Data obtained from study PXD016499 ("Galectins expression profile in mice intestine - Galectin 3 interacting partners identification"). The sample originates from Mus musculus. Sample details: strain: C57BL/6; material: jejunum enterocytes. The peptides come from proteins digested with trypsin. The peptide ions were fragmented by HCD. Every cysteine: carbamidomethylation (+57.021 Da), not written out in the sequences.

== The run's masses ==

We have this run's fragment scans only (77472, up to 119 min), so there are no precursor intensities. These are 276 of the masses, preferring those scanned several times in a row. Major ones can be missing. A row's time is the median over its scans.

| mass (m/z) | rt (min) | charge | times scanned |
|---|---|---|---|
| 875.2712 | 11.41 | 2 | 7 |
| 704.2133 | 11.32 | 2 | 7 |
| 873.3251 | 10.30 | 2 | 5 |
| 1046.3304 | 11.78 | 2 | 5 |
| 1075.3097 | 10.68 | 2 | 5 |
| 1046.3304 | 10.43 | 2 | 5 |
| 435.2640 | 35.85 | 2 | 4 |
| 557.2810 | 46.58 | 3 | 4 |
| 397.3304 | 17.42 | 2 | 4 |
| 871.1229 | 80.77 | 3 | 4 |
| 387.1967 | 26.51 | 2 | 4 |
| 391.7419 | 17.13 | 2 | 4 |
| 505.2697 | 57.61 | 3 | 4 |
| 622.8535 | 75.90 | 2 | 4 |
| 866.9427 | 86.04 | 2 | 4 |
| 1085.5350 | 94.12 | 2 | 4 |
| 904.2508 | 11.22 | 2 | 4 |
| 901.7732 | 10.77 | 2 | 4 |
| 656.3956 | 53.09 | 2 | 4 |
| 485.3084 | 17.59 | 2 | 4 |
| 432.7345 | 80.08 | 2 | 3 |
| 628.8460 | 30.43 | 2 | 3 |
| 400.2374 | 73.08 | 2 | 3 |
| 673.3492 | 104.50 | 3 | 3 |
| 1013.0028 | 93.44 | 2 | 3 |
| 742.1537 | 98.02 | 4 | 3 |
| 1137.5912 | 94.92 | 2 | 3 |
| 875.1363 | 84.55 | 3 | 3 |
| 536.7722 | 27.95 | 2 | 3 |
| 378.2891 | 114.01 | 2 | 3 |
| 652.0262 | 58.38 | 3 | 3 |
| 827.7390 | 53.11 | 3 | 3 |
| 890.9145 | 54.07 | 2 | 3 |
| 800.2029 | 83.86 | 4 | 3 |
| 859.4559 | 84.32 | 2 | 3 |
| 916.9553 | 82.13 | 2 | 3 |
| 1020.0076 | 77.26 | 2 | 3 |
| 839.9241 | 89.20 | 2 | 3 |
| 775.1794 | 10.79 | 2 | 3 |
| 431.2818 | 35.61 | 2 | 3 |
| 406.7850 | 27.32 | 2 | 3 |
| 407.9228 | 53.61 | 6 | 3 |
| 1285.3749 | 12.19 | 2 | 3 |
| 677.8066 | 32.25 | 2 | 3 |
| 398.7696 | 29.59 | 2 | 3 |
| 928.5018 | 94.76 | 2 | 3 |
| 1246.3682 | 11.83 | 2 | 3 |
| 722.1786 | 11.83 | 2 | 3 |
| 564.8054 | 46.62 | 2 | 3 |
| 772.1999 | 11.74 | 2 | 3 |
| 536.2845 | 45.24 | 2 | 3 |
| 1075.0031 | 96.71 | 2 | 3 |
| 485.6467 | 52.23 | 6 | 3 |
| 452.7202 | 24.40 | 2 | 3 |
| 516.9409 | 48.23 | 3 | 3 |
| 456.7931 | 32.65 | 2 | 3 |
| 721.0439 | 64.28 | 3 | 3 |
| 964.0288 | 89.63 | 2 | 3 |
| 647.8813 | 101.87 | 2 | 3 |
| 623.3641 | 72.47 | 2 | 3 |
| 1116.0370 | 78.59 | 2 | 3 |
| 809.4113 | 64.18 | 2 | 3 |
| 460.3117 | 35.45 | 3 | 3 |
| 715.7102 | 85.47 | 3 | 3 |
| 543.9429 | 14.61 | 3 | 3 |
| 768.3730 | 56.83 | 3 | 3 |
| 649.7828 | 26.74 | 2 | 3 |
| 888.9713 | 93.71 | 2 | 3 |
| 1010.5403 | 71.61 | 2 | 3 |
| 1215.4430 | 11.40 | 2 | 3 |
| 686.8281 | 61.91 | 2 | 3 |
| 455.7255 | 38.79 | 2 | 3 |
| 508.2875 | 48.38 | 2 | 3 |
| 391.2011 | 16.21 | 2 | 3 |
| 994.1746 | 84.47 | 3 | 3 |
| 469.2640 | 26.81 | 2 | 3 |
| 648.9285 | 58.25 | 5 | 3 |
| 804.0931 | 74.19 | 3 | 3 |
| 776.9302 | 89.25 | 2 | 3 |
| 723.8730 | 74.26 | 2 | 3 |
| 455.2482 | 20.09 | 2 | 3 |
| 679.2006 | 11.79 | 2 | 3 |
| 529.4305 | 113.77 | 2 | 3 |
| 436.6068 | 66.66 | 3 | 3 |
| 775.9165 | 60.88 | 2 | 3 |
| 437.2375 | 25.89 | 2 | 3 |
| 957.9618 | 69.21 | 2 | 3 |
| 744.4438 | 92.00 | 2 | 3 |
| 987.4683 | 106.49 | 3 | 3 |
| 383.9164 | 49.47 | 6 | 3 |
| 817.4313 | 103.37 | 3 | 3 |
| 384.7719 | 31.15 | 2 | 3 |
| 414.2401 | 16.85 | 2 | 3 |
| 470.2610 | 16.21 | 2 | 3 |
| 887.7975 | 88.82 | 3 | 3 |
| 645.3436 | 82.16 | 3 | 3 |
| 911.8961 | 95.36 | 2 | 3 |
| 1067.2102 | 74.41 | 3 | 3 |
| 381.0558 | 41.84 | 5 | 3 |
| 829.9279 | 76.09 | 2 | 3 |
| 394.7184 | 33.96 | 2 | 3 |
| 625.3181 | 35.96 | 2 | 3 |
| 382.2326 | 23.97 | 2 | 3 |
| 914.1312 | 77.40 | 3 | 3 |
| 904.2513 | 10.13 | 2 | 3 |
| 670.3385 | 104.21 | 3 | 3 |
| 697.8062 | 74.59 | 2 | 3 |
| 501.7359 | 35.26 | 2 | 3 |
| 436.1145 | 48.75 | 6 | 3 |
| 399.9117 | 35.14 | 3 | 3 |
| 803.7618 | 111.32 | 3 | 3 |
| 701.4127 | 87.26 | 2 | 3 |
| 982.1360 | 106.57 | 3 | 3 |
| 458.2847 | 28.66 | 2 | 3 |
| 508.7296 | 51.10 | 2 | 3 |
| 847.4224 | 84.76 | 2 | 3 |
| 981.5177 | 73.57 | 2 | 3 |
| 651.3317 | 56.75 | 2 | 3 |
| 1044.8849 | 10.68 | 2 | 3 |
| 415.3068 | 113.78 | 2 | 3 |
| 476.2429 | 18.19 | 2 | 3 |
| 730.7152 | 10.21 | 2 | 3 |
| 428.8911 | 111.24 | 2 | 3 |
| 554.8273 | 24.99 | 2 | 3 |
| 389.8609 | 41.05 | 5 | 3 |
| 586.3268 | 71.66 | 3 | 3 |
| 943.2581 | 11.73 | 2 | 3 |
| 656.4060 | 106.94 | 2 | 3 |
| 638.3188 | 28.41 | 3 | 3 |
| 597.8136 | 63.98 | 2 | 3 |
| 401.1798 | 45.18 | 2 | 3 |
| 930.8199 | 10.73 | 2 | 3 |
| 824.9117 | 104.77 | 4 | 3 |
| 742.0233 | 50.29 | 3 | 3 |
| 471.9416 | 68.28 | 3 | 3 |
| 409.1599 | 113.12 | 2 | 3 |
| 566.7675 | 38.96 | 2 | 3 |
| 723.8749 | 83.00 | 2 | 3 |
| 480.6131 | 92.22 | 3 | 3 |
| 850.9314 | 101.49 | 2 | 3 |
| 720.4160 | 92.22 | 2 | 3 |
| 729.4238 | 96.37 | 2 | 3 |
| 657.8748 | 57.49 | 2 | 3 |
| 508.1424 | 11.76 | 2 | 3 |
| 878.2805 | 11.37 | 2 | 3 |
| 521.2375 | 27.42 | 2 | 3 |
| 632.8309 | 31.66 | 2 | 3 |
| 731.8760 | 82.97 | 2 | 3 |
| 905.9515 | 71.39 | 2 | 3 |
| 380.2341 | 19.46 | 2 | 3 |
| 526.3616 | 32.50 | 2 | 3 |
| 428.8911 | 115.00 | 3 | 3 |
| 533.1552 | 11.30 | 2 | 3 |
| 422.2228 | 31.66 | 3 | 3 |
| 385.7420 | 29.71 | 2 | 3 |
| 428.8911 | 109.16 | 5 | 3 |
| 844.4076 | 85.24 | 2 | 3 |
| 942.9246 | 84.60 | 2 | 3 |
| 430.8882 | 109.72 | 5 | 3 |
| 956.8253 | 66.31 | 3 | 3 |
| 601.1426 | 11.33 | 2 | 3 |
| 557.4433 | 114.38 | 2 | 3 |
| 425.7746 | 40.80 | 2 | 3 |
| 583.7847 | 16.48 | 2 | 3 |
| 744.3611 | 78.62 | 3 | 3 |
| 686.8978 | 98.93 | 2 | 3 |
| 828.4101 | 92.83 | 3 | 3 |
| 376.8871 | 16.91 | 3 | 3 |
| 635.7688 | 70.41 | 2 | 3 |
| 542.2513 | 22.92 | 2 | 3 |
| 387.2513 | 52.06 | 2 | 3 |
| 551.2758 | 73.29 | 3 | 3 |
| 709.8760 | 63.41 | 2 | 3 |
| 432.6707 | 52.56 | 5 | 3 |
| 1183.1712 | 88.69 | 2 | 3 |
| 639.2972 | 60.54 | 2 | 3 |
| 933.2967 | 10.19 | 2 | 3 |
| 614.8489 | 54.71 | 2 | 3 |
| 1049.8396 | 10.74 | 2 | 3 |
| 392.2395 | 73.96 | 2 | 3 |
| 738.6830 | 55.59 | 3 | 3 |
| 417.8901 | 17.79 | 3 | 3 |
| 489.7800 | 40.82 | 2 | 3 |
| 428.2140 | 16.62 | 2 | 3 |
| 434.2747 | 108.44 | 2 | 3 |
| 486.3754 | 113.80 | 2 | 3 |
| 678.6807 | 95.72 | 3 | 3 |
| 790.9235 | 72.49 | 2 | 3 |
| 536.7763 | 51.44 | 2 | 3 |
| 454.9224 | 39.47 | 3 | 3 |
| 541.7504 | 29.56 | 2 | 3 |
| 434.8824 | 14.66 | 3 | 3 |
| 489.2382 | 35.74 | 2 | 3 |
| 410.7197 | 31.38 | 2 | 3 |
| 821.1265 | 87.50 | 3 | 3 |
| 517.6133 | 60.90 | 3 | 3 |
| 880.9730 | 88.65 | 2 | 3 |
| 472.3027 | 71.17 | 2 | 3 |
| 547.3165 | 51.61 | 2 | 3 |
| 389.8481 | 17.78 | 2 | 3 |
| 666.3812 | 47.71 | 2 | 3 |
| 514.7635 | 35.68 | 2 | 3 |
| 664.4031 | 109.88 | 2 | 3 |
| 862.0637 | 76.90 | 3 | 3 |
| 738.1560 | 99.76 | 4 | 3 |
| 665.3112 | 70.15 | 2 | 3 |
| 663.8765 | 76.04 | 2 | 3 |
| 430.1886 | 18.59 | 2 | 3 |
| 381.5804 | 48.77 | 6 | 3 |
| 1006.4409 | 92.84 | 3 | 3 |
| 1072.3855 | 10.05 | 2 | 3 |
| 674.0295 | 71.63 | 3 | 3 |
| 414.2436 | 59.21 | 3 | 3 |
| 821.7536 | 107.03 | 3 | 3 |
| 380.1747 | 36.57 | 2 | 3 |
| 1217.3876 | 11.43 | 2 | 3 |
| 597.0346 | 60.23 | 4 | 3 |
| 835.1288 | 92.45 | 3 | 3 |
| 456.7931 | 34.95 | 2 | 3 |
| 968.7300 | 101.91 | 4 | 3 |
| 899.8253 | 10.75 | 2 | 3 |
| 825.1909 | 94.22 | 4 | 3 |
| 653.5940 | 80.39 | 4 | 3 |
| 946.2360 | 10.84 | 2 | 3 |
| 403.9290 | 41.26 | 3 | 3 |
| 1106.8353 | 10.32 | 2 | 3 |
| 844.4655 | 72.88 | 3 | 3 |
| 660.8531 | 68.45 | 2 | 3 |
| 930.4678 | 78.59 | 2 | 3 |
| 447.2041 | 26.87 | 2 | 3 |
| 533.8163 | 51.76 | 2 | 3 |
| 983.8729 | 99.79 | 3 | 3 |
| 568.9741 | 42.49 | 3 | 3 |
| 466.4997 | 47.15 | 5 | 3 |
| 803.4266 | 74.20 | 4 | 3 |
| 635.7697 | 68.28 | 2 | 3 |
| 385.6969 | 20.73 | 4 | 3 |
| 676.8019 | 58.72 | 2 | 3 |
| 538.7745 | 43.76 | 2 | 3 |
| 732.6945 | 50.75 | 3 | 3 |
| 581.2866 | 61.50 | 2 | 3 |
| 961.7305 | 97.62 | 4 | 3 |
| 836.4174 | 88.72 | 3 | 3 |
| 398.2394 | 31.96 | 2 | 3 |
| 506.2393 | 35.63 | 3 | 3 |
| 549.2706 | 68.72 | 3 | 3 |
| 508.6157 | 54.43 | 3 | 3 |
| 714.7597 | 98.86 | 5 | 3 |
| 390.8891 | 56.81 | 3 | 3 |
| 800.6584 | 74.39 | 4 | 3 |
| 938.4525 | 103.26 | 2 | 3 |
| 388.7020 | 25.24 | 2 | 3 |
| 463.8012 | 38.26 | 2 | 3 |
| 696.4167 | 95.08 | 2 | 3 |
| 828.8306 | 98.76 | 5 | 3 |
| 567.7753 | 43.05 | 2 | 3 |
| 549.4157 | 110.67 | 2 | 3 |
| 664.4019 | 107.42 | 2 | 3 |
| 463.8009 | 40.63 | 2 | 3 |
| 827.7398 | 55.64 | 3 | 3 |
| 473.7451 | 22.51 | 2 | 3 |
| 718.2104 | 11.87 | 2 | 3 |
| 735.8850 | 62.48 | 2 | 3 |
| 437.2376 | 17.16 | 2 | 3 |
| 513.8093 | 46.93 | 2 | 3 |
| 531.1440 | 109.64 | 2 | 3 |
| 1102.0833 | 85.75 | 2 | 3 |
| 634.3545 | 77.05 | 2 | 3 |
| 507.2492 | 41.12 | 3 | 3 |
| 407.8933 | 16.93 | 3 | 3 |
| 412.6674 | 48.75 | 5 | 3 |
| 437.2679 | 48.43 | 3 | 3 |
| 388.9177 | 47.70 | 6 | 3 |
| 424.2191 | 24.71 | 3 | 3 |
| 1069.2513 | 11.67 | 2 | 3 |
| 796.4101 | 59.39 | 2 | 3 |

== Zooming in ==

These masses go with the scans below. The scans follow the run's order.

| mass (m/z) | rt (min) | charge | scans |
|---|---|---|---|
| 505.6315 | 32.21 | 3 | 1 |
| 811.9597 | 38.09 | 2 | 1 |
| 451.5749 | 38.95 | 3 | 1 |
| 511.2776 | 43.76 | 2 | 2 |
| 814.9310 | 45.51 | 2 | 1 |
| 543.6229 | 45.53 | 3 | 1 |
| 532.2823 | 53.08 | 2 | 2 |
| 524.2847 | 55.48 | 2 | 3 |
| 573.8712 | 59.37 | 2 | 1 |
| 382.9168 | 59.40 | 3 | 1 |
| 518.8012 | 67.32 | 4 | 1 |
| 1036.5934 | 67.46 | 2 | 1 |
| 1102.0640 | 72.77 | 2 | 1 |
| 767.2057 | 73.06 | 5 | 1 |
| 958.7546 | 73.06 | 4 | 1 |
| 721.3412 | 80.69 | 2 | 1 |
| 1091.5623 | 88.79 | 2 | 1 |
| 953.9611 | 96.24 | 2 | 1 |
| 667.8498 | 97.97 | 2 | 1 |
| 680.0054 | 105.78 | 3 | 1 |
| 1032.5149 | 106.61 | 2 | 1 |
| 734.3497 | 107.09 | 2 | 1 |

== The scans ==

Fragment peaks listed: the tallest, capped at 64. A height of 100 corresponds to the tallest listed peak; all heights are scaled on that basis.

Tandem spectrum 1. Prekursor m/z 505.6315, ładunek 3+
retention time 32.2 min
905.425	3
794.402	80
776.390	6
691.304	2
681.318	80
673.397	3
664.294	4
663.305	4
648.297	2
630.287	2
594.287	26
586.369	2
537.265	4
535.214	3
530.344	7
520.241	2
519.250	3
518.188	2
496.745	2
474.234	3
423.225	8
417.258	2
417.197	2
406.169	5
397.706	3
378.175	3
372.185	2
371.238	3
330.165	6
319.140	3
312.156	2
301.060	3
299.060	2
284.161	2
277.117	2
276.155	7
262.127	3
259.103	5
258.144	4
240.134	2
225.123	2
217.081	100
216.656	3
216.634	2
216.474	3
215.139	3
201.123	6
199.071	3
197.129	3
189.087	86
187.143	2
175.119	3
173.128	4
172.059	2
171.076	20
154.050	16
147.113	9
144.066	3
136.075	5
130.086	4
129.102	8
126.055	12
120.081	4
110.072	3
Labelled peaks: 530.34 is b4 | 120.08 is immonium F | 175.12 is y1 | 371.24 is y3 | 673.40 is y6 | 417.26 is b3 | 586.37 is y5
Call: RFLLPSQSSKPVR (prob. 0.90)
Probably co-isolated: SELSGNFEK, 2+, precursor 505.74. Ions: 147.11 is y1 | 217.08 is b2 | 276.16 is y2 | 330.17 is b3 | 417.20 is b4 | 423.23 is y3 | 537.27 is y4 | 594.29 is y5 | 681.32 is y6 | 794.40 is y7

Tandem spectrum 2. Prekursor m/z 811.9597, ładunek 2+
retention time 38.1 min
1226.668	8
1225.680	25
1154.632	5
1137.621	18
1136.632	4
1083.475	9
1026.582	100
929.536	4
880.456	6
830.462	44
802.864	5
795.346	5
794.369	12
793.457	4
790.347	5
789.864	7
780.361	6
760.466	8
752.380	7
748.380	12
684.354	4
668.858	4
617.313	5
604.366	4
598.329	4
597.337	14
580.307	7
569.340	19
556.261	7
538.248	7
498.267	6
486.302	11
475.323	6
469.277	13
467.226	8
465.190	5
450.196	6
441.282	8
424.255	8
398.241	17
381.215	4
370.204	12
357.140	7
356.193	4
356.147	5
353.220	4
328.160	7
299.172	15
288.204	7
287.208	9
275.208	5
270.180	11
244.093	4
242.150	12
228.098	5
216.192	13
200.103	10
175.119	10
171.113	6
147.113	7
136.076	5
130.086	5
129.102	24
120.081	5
Labelled peaks: 1026.58 is y9 | 830.46 is y7 | 1225.68 is y11 | 129.10 is a2 | 569.34 is a6 | 1137.62 is y10-NH3 | 398.24 is b4 | 299.17 is internal GLQ | 597.34 is b6 | 469.28 is b5 | 242.15 is internal LQ | 270.18 is b3 | 200.10 is internal QA | 441.28 is a5 | 147.11 is y1 | 556.26 is internal PEETV | 580.31 is b6-NH3 | 328.16 is internal QAQ | 171.11 is internal GL | 475.32 is y4 | 356.15 is internal PEE | 275.21 is y2 | 1154.63 is y10 | 130.09 is y1-NH3 | 668.86 is y12-NH3++ | 793.46 is b8 | 1136.63 is y10-H2O | 929.54 is y8 | 604.37 is y5 | 381.22 is b4-NH3 | 684.35 is internal PEETVK
Call: VGLQAQPVPEETVKK (prob. 0.99)

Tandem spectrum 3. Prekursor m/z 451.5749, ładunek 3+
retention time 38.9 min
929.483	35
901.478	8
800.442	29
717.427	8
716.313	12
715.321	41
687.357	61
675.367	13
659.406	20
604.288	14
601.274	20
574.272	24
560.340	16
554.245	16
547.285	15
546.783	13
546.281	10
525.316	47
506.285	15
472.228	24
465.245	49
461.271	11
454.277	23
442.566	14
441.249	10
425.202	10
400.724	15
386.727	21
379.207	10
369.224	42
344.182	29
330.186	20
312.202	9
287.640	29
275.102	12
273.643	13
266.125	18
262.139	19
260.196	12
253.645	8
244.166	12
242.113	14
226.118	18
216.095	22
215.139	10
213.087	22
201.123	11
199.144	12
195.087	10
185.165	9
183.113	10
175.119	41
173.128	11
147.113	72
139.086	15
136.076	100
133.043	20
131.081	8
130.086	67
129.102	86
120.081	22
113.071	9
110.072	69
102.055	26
Labelled peaks: 129.10 is y1-H2O | 147.11 is y1 | 110.07 is immonium H | 130.09 is y1-NH3 | 525.32 is y5 | 715.32 is b5 | 102.06 is immonium E | 472.23 is b3 | 454.28 is y4 | 601.27 is b4 | 133.04 is immonium C(cam) | 266.13 is internal AGH | 260.20 is y2 | 379.21 is internal IAGH | 441.25 is y8++ | 312.20 is b2
Call: (ac)-RLCENIAGHLK (prob. 0.80)

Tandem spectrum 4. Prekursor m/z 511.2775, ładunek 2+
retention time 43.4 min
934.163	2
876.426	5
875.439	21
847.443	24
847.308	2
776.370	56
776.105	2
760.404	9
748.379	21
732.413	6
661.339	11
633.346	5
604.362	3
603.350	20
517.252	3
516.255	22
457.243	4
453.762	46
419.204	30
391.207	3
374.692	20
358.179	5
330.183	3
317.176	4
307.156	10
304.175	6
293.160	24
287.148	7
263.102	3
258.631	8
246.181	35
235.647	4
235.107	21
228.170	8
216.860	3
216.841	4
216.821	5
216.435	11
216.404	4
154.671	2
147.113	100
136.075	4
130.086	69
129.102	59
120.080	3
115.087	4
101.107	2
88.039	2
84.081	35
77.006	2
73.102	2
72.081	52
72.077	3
Labelled peaks: 147.11 is y1 | 130.09 is y1-NH3 | 129.10 is y1-H2O | 776.37 is b6 | 72.08 is immonium V | 453.76 is y7++ | 84.08 is immonium K-NH3 | 246.18 is y2 | 419.20 is b3 | 847.44 is a7 | 516.26 is b4 | 748.38 is a6 | 235.11 is a2 | 875.44 is b7 | 603.35 is y5 | 307.16 is b5++ | 228.17 is y2-H2O | 258.63 is b4++ | 304.18 is internal FR | 457.24 is internal PPYV | 136.08 is immonium Y | 263.10 is b2 | 391.21 is a3 | 120.08 is immonium F | 101.11 is immonium K | 88.04 is a1
Call: DFRPPYVK (prob. 0.99)

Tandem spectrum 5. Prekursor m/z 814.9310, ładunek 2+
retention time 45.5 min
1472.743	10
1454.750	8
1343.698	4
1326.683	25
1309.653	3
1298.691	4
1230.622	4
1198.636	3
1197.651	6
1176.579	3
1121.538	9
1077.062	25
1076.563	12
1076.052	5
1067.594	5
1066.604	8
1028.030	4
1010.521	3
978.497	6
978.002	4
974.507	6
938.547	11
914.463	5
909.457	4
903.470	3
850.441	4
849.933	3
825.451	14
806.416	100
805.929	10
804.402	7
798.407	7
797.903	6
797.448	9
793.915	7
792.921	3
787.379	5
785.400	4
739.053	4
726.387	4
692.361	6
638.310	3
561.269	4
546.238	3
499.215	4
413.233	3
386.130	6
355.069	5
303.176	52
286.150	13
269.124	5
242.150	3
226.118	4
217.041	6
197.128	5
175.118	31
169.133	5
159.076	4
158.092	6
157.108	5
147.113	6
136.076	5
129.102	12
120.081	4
Labelled peaks: 806.42 is p-NH3++ | 303.18 is y2 | 175.12 is y1 | 1326.68 is b11 | 825.45 is b7 | 286.15 is b2 | 938.55 is b8 | 805.93 is p-H2O++ | 1472.74 is y12 | 1454.75 is b12 | 1066.60 is b9 | 804.40 is y6 | 1197.65 is b10 | 974.51 is y8 | 158.09 is y1-NH3 | 157.11 is y1-H2O | 269.12 is b2-NH3 | 787.38 is y6-NH3 | 1343.70 is y11 | 726.39 is b6 | 1298.69 is a11 | 1230.62 is y10 | 242.15 is internal LQ | 1309.65 is b11-NH3 | 903.47 is y7 | 413.23 is b7++ | 546.24 is y4-NH3
Call: RELQQAVLQMEQR (prob. 0.99)

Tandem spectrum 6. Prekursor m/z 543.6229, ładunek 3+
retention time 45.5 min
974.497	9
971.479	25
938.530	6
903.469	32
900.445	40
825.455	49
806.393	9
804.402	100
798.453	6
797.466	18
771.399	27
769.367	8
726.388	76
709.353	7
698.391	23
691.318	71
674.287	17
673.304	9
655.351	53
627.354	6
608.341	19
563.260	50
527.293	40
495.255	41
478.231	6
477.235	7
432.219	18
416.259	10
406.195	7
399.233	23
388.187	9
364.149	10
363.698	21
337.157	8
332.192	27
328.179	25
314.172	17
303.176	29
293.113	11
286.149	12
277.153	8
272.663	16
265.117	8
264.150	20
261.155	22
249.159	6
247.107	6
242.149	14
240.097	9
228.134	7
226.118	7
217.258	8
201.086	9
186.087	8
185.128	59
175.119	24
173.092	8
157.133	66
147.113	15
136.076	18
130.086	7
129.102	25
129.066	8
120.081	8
Same neutral mass as scan 5, in a different charge state and at about the same time. Recurring here: that scan's b2, b6, b7, y1, y2, y6 and y7.
Labelled peaks: 804.40 is y6 | 726.39 is b6 | 691.32 is y5 | 655.35 is b5 | 563.26 is y4 | 825.46 is b7 | 527.29 is b4 | 903.47 is y7 | 303.18 is y2 | 328.18 is b5++ | 175.12 is y1 | 698.39 is a6 | 399.23 is b3 | 363.70 is b6++ | 264.15 is b4++ | 432.22 is y3 | 797.47 is a7 | 674.29 is y5-NH3 | 242.15 is internal LQ | 286.15 is b2 | 673.30 is y5-H2O | 337.16 is y5-H2O++ | 627.35 is a5
Call: RELQQAVLQMEQR (prob. 0.99)
Probably co-isolated: LAEYLYANK, 2+, precursor 542.79. Ions: 147.11 is y1 | 185.13 is b2 | 261.16 is y2 | 314.17 is b3 | 332.19 is y3 | 477.24 is b4 | 495.26 is y4 | 608.34 is y5 | 771.40 is y6 | 900.45 is y7 | 971.48 is y8

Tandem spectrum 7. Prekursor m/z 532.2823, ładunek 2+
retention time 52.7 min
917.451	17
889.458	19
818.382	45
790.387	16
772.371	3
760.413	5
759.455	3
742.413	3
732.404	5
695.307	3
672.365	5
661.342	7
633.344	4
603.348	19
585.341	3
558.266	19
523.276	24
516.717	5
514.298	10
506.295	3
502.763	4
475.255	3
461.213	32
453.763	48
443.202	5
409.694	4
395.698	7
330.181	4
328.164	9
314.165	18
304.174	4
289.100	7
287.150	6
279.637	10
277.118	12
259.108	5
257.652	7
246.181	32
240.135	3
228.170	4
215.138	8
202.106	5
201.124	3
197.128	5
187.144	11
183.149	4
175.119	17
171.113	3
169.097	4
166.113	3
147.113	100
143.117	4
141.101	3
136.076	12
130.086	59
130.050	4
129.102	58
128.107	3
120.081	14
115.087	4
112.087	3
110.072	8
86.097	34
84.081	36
Compared with scan 4, this peptide measures about 42.01 Da heavier. The peaks in common include that scan's y1, y2, y5 and y7++. Moved by the same mass, divided by the ion's charge: scan 4's b3 to 461.21, b4 to 558.27, b4++ to 279.64, b5++ to 328.16, b6 to 818.38.
Labelled peaks: 147.11 is y1 | 130.09 is y1-NH3 | 129.10 is y1-H2O | 453.76 is y7++ | 818.38 is b6 | 84.08 is immonium K-NH3 | 461.21 is b3 | 246.18 is y2 | 523.28 is p-H2O++ | 603.35 is y5 | 889.46 is a7 | 558.27 is b4 | 917.45 is b7 | 790.39 is a6 | 120.08 is immonium F | 136.08 is immonium Y | 277.12 is a2 | 279.64 is b4++ | 328.16 is b5++ | 443.20 is b3-H2O | 304.17 is internal FR | 228.17 is y2-H2O | 130.05 is a1 | 409.69 is b6++ | 506.30 is y4 | 112.09 is immonium R-NH3 | 759.46 is y6
Call: (ac)-DFRPPYVK (prob. 0.85)

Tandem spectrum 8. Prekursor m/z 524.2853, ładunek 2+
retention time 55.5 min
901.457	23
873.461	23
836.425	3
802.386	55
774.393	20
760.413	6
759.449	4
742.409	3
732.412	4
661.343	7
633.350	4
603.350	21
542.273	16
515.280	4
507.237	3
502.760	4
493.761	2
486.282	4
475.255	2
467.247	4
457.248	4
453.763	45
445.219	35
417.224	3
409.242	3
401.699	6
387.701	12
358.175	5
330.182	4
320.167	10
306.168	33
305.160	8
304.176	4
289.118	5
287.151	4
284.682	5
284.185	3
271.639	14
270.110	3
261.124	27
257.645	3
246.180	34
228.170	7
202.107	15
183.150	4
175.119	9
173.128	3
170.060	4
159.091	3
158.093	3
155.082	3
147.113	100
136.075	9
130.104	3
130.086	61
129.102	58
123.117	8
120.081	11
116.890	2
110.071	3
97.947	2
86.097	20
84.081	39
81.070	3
Relative to scan 4, this peptide measures about 26.02 Da heavier. Shared peaks include scan 4's y1, y2, y5 and y7++. Moved by the same mass, divided by the ion's charge: scan 4's b2 to 289.12, b3 to 445.22, b4 to 542.27, b4++ to 271.64, b5++ to 320.17.
Labelled peaks: 147.11 is y1 | 130.09 is y1-NH3 | 129.10 is y1-H2O | 802.39 is b6 | 453.76 is y7++ | 84.08 is immonium K-NH3 | 445.22 is b3 | 246.18 is y2 | 261.12 is a2 | 873.46 is a7 | 901.46 is b7 | 603.35 is y5 | 774.39 is a6 | 542.27 is b4 | 271.64 is b4++ | 120.08 is immonium F | 320.17 is b5++ | 136.08 is immonium Y | 228.17 is y2-H2O | 401.70 is b6++ | 289.12 is b2 | 358.18 is internal PPY | 515.28 is p-H2O++ | 457.25 is internal PPYV | 759.45 is y6 | 304.18 is internal FR | 130.10 is y1-H2O isotope | 417.22 is a3 | 409.24 is y3
Call: (+26)-DFRPPYVK (prob. 0.85)

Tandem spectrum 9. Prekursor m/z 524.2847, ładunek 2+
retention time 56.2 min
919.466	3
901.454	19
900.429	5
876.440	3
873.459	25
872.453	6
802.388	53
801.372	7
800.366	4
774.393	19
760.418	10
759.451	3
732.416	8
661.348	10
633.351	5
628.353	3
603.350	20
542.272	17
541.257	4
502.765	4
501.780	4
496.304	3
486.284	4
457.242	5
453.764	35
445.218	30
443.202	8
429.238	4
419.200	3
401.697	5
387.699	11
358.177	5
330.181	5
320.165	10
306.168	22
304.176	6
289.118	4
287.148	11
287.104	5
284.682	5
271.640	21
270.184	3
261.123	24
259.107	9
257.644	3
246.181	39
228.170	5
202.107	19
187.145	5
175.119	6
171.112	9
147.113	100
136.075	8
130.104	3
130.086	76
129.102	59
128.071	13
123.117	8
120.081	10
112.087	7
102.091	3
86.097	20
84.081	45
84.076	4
The same precursor as scan 8. Shared peaks include that scan's b6, b6++, b7, y1, y2, y5, y6 and y7++.
Labelled peaks: 147.11 is y1 | 130.09 is y1-NH3 | 129.10 is y1-H2O | 802.39 is b6 | 84.08 is immonium K-NH3 | 246.18 is y2 | 453.76 is y7++ | 445.22 is b3 | 873.46 is a7 | 261.12 is a2 | 271.64 is b4++ | 603.35 is y5 | 901.45 is b7 | 774.39 is a6 | 542.27 is b4 | 120.08 is immonium F | 320.17 is b5++ | 136.08 is immonium Y | 112.09 is immonium R-NH3 | 304.18 is internal FR | 358.18 is internal PPY | 228.17 is y2-H2O | 457.24 is internal PPYV | 401.70 is b6++ | 289.12 is b2 | 759.45 is y6 | 130.10 is y1-H2O isotope
Call: (+26)-DFRPPYVK (prob. 0.85)

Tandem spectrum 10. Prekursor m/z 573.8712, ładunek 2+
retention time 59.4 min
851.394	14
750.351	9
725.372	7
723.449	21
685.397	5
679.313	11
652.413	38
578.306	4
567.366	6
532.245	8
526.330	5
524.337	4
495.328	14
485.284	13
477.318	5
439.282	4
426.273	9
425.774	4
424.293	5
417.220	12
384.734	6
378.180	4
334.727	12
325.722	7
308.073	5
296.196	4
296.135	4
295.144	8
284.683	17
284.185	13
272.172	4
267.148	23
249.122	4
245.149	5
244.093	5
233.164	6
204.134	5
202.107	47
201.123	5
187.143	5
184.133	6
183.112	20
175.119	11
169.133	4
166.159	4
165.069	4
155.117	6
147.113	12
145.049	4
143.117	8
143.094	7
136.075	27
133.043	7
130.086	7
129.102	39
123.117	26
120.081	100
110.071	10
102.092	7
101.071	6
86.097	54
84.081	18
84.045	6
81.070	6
Labelled peaks: 86.10 is immonium L/I | 652.41 is y6 | 723.45 is y7 | 183.11 is b2 | 84.08 is immonium K-NH3 | 495.33 is b5 | 175.12 is y1 | 426.27 is y8++ | 155.12 is a2 | 424.29 is b4 | 477.32 is b5-H2O | 272.17 is y2 | 296.20 is b3
Call: (+26)-VGLKAPGIIPR (prob. 0.45)

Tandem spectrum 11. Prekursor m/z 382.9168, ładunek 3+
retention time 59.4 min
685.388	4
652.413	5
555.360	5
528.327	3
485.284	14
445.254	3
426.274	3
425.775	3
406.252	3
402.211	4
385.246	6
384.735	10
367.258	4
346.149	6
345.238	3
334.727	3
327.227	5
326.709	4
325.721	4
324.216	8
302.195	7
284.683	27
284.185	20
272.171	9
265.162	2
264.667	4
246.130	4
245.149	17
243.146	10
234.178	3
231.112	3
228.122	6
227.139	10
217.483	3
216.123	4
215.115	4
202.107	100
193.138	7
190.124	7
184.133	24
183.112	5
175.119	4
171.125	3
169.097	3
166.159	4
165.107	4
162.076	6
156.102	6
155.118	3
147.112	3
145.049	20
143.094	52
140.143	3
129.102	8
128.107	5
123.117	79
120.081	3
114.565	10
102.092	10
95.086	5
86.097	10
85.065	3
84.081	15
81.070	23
Labelled peaks: 84.08 is immonium K-NH3 | 86.10 is immonium L/I | 272.17 is y2 | 555.36 is y5 | 652.41 is y6 | 183.11 is b2 | 326.71 is y6++ | 175.12 is y1 | 426.27 is y8++ | 155.12 is a2
Call: (+26)-VGLKAPGIIPR (prob. 0.30)

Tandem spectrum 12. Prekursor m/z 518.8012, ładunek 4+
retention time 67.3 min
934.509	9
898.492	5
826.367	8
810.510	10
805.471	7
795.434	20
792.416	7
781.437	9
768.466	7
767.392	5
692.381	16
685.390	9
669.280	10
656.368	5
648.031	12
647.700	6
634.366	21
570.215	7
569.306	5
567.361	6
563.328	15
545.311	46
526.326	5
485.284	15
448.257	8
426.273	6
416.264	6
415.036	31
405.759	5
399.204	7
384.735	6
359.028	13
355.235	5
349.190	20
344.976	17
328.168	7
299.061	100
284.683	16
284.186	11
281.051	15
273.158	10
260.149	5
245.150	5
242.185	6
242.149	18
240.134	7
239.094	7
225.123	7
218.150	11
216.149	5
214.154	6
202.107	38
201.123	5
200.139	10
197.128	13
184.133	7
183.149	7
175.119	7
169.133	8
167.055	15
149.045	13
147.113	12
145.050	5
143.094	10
Labelled peaks: 545.31 is y5 | 634.37 is b11++ | 795.43 is y14++ | 349.19 is y3 | 242.15 is b2 | 692.38 is y6 | 147.11 is y1 | 218.15 is y2 | 273.16 is y5++ | 200.14 is y2-H2O | 934.51 is y8 | 448.26 is y4 | 805.47 is y7 | 328.17 is internal PVM | 225.12 is b2-NH3 | 768.47 is b7 | 399.20 is internal PVMA | 384.74 is b7++ | 214.15 is a2 | 201.12 is y2-NH3 | 355.24 is b3
Call: IQLKPTSIEKEIFPVMAK (prob. 0.99)

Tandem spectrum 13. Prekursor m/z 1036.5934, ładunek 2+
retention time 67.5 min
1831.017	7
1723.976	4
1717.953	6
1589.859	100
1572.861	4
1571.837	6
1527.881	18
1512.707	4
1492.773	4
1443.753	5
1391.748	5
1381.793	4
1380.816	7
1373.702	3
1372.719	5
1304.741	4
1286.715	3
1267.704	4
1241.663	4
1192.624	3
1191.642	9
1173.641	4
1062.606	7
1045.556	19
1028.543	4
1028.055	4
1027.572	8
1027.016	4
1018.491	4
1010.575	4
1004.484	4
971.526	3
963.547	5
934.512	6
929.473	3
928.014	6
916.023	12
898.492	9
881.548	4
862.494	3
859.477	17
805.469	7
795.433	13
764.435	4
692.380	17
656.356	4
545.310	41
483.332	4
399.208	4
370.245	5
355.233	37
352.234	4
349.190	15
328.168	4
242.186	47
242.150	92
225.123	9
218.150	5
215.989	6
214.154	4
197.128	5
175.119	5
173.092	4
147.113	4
The same neutral mass as scan 12, in a different charge state and at about the same time. The peaks in common include that scan's y1, y2, y3, y5, y6, y7, y8 and y14++.
Labelled peaks: 1589.86 is y14 | 242.15 is b2 | 242.19 is internal LK | 545.31 is y5 | 355.23 is b3 | 1045.56 is y9-NH3 | 1527.88 is b13 | 692.38 is y6 | 859.48 is y15++ | 349.19 is y3 | 795.43 is y14++ | 916.02 is y16++ | 1191.64 is y10 | 225.12 is b2-NH3 | 1027.57 is p-H2O++ | 1380.82 is b12 | 805.47 is y7 | 1831.02 is y16 | 1062.61 is y9 | 1571.84 is y14-H2O | 934.51 is y8 | 928.01 is b16++ | 1717.95 is y15 | 197.13 is internal PV | 218.15 is y2 | 1391.75 is y12 | 963.55 is b17++ | 370.25 is internal QLK | 483.33 is b4 | 1572.86 is y14-NH3 | 214.15 is a2 | 881.55 is b8 | 1173.64 is y10-H2O | 1304.74 is y11 | 1267.70 is b11 | 1723.98 is b15 | 1010.58 is b9 | 147.11 is y1 | 656.36 is internal PTSIEK | 399.21 is internal PVMA | 328.17 is internal PVM | 764.44 is b13++ | 971.53 is y17-NH3++ | 1286.72 is y11-H2O | 862.49 is b15++
Call: IQLKPTSIEKEIFPVMAK (prob. 0.99)

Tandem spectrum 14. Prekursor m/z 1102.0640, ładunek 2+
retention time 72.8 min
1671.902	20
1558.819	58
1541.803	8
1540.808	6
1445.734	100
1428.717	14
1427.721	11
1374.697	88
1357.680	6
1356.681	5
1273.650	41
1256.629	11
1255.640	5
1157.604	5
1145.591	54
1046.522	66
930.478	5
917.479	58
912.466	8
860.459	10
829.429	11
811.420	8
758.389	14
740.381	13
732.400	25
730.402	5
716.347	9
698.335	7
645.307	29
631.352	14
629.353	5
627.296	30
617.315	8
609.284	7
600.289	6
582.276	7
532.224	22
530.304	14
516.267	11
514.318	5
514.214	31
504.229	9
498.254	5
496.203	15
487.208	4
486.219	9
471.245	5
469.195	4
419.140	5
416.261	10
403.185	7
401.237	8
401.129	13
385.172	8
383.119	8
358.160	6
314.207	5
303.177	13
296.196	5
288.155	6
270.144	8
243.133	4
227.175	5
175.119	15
Labelled peaks: 1046.52 is b11 | 1145.59 is b12 | 1273.65 is b13 | 175.12 is y1 | 1428.72 is y13-NH3 isotope | 1427.72 is y13-NH3 | 1256.63 is b13-NH3 | 270.14 is internal TVS-H2O | 288.16 is internal TVS | 930.48 is y8 | 1157.60 is y10 | 1255.64 is b13-H2O
Call: SGGTVSRNSVTVQVM(ox)ALNPNR (prob. 0.65)

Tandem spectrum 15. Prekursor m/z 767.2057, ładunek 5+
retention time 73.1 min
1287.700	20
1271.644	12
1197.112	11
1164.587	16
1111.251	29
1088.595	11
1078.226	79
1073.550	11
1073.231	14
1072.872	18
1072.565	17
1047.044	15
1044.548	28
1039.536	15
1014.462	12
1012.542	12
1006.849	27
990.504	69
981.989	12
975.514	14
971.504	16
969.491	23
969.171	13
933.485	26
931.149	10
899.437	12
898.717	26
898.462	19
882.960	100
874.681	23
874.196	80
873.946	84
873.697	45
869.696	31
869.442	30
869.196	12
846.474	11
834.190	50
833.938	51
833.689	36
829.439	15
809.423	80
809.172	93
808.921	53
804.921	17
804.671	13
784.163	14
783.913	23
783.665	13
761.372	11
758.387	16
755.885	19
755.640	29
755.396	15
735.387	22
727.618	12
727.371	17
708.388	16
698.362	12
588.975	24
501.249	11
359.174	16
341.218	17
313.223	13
Labelled peaks: 882.96 is y14++ | 873.95 is y14-H2O++ | 1078.23 is y27+++ | 990.50 is y16++ | 1111.25 is y28+++ | 1044.55 is y26+++ | 1006.85 is y25+++ | 933.49 is y15++ | 588.98 is y14+++ | 341.22 is b4 | 1164.59 is y29+++ | 708.39 is y11++ | 359.17 is internal VVC | 1047.04 is y17++ | 975.51 is y7 | 313.22 is a4 | 969.17 is y24+++ | 698.36 is y17+++ | 981.99 is y16-NH3++ | 501.25 is b5 | 1197.11 is y20++
Call: AAVVCVTLLDRLQGDQINTPHDVLVEYQQRPQR (prob. 0.90)

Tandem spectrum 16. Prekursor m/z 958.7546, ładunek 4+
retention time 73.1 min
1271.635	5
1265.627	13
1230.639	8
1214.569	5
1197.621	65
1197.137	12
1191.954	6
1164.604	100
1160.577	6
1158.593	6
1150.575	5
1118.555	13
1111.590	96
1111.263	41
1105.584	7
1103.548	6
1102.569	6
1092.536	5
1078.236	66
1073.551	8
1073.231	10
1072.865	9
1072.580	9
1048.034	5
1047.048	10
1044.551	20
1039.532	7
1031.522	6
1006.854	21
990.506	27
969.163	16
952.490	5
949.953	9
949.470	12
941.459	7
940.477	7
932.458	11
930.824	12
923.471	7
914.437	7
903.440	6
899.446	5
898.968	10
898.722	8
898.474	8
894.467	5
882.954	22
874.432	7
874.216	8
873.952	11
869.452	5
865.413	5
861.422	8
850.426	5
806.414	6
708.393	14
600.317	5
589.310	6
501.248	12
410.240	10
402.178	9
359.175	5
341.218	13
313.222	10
The same neutral mass as scan 15, in a different charge state and at about the same time. Recurring here: scan 15's y16++, y17++, y24+++, y25+++, y26+++, y27+++, y28+++ and y29+++.
Labelled peaks: 1164.60 is y29+++ | 1111.59 is y28+++ isotope | 1078.24 is y27+++ | 1197.62 is y30+++ | 1111.26 is y28+++ | 990.51 is y16++ | 882.95 is y14++ | 1006.85 is y25+++ | 1044.55 is y26+++ | 969.16 is y24+++ | 708.39 is y11++ | 341.22 is b4 | 501.25 is b5 | 930.82 is y23+++ | 873.95 is y14-H2O++ | 1047.05 is y17++ | 898.97 is y30++++ 2nd isotope | 313.22 is a4 | 898.72 is y30++++ isotope | 1230.64 is y31+++ | 898.47 is y30++++ | 874.43 is y14-NH3++ | 1102.57 is y18-NH3++ | 359.18 is internal VVC | 600.32 is b6
Call: AAVVCVTLLDRLQGDQINTPHDVLVEYQQRPQR (prob. 0.90)

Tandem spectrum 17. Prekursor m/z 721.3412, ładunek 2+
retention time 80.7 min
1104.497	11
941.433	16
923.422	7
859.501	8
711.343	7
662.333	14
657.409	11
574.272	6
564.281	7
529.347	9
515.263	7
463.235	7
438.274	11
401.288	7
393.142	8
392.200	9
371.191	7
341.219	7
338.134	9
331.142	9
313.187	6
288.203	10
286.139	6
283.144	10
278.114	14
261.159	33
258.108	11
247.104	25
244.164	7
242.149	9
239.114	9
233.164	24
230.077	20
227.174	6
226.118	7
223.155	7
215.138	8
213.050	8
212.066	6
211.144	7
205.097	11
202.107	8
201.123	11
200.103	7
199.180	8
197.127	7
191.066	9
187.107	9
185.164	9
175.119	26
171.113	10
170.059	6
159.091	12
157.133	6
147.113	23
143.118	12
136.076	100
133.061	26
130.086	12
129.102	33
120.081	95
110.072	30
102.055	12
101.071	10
Labelled peaks: 136.08 is immonium Y | 120.08 is immonium F | 261.16 is b2 | 133.06 is y1 | 247.10 is y2 | 233.16 is a2 | 230.08 is y2-NH3 | 278.11 is internal YN | 662.33 is b6 | 102.06 is immonium E | 258.11 is internal QE | 101.07 is immonium Q | 331.14 is internal MAQ | 242.15 is internal LQ | 392.20 is b3 | 393.14 is y3-NH3 | 200.10 is internal AQ | 371.19 is internal LQE | 463.24 is b4 | 574.27 is b5-NH3 | 313.19 is internal QAL
Call: LFMAQALQEYNN (prob. 0.99)
Probably co-isolated: THPDIFTEYFGD, 2+, precursor 721.32. Ions: 191.07 is y2 | 239.11 is b2 | 338.13 is y3 | 564.28 is b5 | 711.34 is b6 | 941.43 is b8 | 1104.50 is b9

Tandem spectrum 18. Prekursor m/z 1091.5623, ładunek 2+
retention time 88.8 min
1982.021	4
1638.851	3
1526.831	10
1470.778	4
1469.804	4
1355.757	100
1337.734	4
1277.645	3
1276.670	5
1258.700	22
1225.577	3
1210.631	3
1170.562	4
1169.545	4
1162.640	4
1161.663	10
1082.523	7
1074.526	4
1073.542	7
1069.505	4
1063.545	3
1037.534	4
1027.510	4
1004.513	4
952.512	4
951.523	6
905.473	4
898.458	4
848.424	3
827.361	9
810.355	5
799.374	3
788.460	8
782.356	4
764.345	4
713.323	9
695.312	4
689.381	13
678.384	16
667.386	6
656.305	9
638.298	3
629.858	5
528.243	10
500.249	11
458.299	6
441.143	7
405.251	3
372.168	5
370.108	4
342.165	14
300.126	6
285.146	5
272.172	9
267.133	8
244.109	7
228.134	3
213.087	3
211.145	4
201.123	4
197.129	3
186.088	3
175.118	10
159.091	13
Labelled peaks: nothing assigned
Call: none found

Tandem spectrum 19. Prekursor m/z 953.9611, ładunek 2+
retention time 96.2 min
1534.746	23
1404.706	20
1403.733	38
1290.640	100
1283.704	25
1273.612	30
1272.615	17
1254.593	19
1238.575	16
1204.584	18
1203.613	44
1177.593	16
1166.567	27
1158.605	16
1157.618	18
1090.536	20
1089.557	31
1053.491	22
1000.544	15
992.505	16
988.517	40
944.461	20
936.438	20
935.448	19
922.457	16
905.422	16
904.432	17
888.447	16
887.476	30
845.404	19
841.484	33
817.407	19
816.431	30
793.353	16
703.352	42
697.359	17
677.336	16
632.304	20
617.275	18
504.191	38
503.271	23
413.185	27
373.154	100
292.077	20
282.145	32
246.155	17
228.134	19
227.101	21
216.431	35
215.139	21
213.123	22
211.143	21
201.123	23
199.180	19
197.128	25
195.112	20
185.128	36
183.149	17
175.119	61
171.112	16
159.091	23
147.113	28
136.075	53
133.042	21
Labelled peaks: 373.15 is b3 | 1290.64 is y12 | 175.12 is y1 | 1203.61 is y11 | 703.35 is y6 | 988.52 is y9 | 504.19 is b4 | 1403.73 is y13 | 185.13 is a2 | 1089.56 is y10 | 887.48 is y8 | 1273.61 is y12-NH3 | 816.43 is y7 | 503.27 is y4 | 159.09 is immonium W | 1534.75 is y14 | 201.12 is internal LS | 213.12 is b2 | 133.04 is immonium C(cam) | 632.30 is y5 | 292.08 is internal CM | 195.11 is b2-H2O | 1204.58 is b11 | 617.28 is b5 | 1272.62 is y12-H2O | 246.16 is y2 | 888.45 is y16-H2O++
Call: (ac)-AVCMLSNTTAIAEAWAR (prob. 0.85)

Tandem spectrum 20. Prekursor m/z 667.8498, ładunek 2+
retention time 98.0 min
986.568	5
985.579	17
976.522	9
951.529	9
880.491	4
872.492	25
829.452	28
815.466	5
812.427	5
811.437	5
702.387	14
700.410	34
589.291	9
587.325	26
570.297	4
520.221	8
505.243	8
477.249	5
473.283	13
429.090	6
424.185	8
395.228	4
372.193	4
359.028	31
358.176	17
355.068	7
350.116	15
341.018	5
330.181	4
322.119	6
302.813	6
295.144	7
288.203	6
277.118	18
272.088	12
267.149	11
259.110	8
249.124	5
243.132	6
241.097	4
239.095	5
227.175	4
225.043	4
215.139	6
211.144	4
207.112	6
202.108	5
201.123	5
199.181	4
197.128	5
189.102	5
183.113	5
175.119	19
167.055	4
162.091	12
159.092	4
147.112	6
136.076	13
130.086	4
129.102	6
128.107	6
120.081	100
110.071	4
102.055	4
Labelled peaks: 120.08 is immonium F | 872.49 is y8 | 175.12 is y1 | 985.58 is y9 | 350.12 is b2 | 702.39 is y6 | 162.09 is a1 | 520.22 is b4 | 322.12 is a2 | 815.47 is y7
Call: (ac)-FCLGLLSNVNR (prob. 0.90)

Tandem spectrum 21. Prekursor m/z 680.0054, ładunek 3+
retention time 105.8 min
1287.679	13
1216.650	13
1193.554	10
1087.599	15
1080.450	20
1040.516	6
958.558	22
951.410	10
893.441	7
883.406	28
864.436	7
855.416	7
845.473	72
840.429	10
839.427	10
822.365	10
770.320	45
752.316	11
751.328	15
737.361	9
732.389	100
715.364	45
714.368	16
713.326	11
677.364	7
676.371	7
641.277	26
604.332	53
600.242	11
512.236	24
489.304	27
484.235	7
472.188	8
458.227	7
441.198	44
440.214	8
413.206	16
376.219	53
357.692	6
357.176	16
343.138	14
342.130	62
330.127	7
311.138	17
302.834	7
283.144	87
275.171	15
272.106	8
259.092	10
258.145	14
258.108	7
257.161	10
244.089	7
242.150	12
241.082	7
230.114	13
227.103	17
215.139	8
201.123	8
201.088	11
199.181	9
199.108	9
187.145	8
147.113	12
Labelled peaks: 732.39 is y6 | 283.14 is a2 | 845.47 is y7 | 342.13 is internal PED | 604.33 is y5 | 376.22 is y3 | 715.36 is y6-NH3 | 441.20 is internal PEDV | 489.30 is y4 | 641.28 is internal PEDVAE | 512.24 is internal PEDVA | 958.56 is y8 | 1080.45 is b9 | 227.10 is internal PE | 311.14 is b2 | 357.18 is internal IQD | 275.17 is y2 | 751.33 is b6 | 1087.60 is y9 | 258.15 is y2-NH3 | 230.11 is internal TQ | 1287.68 is y11 | 1216.65 is y10 | 147.11 is y1 | 242.15 is internal IQ | 201.09 is internal AE | 822.37 is b7 | 951.41 is b8 | 257.16 is y2-H2O | 259.09 is internal EE | 199.11 is internal PE-CO | 215.14 is internal IT | 187.15 is internal IT-CO | 864.44 is y15++ | 241.08 is internal EE-H2O | 330.13 is internal AEE | 458.23 is internal QDIT | 357.69 is y6-H2O++
Call: FYPEDVAEELIQDITQK (prob. 0.99)

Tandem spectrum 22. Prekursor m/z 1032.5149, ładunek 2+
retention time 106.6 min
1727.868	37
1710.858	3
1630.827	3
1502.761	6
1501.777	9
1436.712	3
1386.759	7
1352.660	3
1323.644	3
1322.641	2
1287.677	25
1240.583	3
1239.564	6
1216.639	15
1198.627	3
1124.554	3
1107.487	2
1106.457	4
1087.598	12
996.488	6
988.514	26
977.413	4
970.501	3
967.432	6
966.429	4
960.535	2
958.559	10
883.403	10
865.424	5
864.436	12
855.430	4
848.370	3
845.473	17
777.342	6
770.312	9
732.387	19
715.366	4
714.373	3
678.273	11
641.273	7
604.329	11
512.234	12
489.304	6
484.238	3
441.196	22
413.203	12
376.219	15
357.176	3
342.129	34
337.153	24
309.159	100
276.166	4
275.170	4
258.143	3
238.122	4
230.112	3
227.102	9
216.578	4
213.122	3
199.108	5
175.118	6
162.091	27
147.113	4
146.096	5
Against scan 21, the neutral mass is about 26.02 Da heavier. Recurring here: scan 21's y5, y6, y7, y8, y9, y10, y11 and y15++. Shifted by that mass: that scan's b2 to 337.15, b6 to 777.34, b7 to 848.37, b8 to 977.41, b9 to 1106.46.
Labelled peaks: 309.16 is a2 | 1727.87 is y15 | 342.13 is internal PED | 1287.68 is y11 | 337.15 is b2 | 441.20 is internal PEDV | 732.39 is y6 | 845.47 is y7 | 1216.64 is y10 | 376.22 is y3 | 864.44 is y15++ | 1087.60 is y9 | 512.23 is internal PEDVA | 604.33 is y5 | 678.27 is b5 | 958.56 is y8 | 227.10 is internal PE | 1501.78 is y13 | 1386.76 is y12 | 641.27 is internal PEDVAE | 777.34 is b6 | 489.30 is y4 | 146.10 is a1 | 199.11 is internal PE-CO | 715.37 is y6-NH3 | 275.17 is y2 | 1106.46 is b9 | 977.41 is b8 | 147.11 is y1 | 855.43 is y15-H2O++ | 848.37 is b7 | 357.18 is internal IQD | 258.14 is y2-NH3 | 230.11 is internal TQ | 1710.86 is y15-NH3 | 1198.63 is y10-H2O | 714.37 is y6-H2O | 1630.83 is y14
Call: (+26)-FYPEDVAEELIQDITQK (prob. 0.80)

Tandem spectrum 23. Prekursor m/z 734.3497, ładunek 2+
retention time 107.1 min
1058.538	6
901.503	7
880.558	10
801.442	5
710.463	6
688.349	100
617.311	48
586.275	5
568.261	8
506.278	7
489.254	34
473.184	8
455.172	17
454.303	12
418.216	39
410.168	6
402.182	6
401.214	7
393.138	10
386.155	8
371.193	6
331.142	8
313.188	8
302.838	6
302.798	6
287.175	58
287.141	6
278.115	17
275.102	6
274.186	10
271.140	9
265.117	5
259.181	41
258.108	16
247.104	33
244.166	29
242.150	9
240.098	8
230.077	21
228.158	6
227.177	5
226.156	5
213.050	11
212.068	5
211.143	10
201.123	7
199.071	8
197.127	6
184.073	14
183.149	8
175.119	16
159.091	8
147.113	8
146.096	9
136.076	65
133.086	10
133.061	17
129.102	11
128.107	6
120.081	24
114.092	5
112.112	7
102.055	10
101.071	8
Against scan 17, this peptide measures about 26.02 Da heavier. The peaks in common include scan 17's y1 and y2. Shifted by that mass: that scan's b2 to 287.18, b3 to 418.22, b4 to 489.25, b6 to 688.35.
Labelled peaks: 688.35 is b6 | 136.08 is immonium Y | 287.18 is b2 | 617.31 is b5 | 259.18 is a2 | 418.22 is b3 | 489.25 is b4 | 247.10 is y2 | 120.08 is immonium F | 230.08 is y2-NH3 | 278.12 is internal YN | 133.06 is y1 | 258.11 is internal QE | 102.06 is immonium E | 393.14 is y3-NH3 | 271.14 is internal AQA | 242.15 is internal LQ | 331.14 is internal MAQ | 240.10 is internal QE-H2O | 313.19 is internal QAL | 101.07 is immonium Q | 112.11 is a1 | 371.19 is internal LQE | 1058.54 is b9 | 410.17 is y3 | 402.18 is internal MAQA
Call: (+26)-LFMAQALQEYNN (prob. 0.90)

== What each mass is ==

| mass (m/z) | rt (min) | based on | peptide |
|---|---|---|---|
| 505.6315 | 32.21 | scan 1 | RFLLPSQSSKPVR |
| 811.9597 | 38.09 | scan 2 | VGLQAQPVPEETVKK |
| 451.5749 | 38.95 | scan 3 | (ac)-RLCENIAGHLK (uncertain) |
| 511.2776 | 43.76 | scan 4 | DFRPPYVK |
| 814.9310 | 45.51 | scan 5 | RELQQAVLQMEQR |
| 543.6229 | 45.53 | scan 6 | RELQQAVLQMEQR |
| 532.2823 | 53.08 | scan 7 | (ac)-DFRPPYVK |
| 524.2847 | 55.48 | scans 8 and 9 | (+26)-DFRPPYVK |
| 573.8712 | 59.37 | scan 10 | (+26)-VGLKAPGIIPR (only a guess) |
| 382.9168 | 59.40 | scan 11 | (+26)-VGLKAPGIIPR (only a guess) |
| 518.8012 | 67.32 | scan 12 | IQLKPTSIEKEIFPVMAK |
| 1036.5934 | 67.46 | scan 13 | IQLKPTSIEKEIFPVMAK |
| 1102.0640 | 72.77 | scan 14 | SGGTVSRNSVTVQVM(ox)ALNPNR (uncertain) |
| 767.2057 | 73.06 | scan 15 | AAVVCVTLLDRLQGDQINTPHDVLVEYQQRPQR |
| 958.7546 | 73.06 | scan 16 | AAVVCVTLLDRLQGDQINTPHDVLVEYQQRPQR |
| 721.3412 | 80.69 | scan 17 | LFMAQALQEYNN |
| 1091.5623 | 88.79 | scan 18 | unlabelled |
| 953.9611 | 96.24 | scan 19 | (ac)-AVCMLSNTTAIAEAWAR |
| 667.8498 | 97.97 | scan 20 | (ac)-FCLGLLSNVNR |
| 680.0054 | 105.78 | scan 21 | FYPEDVAEELIQDITQK |
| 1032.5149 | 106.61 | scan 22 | (+26)-FYPEDVAEELIQDITQK (uncertain) |
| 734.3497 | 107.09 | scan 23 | (+26)-LFMAQALQEYNN |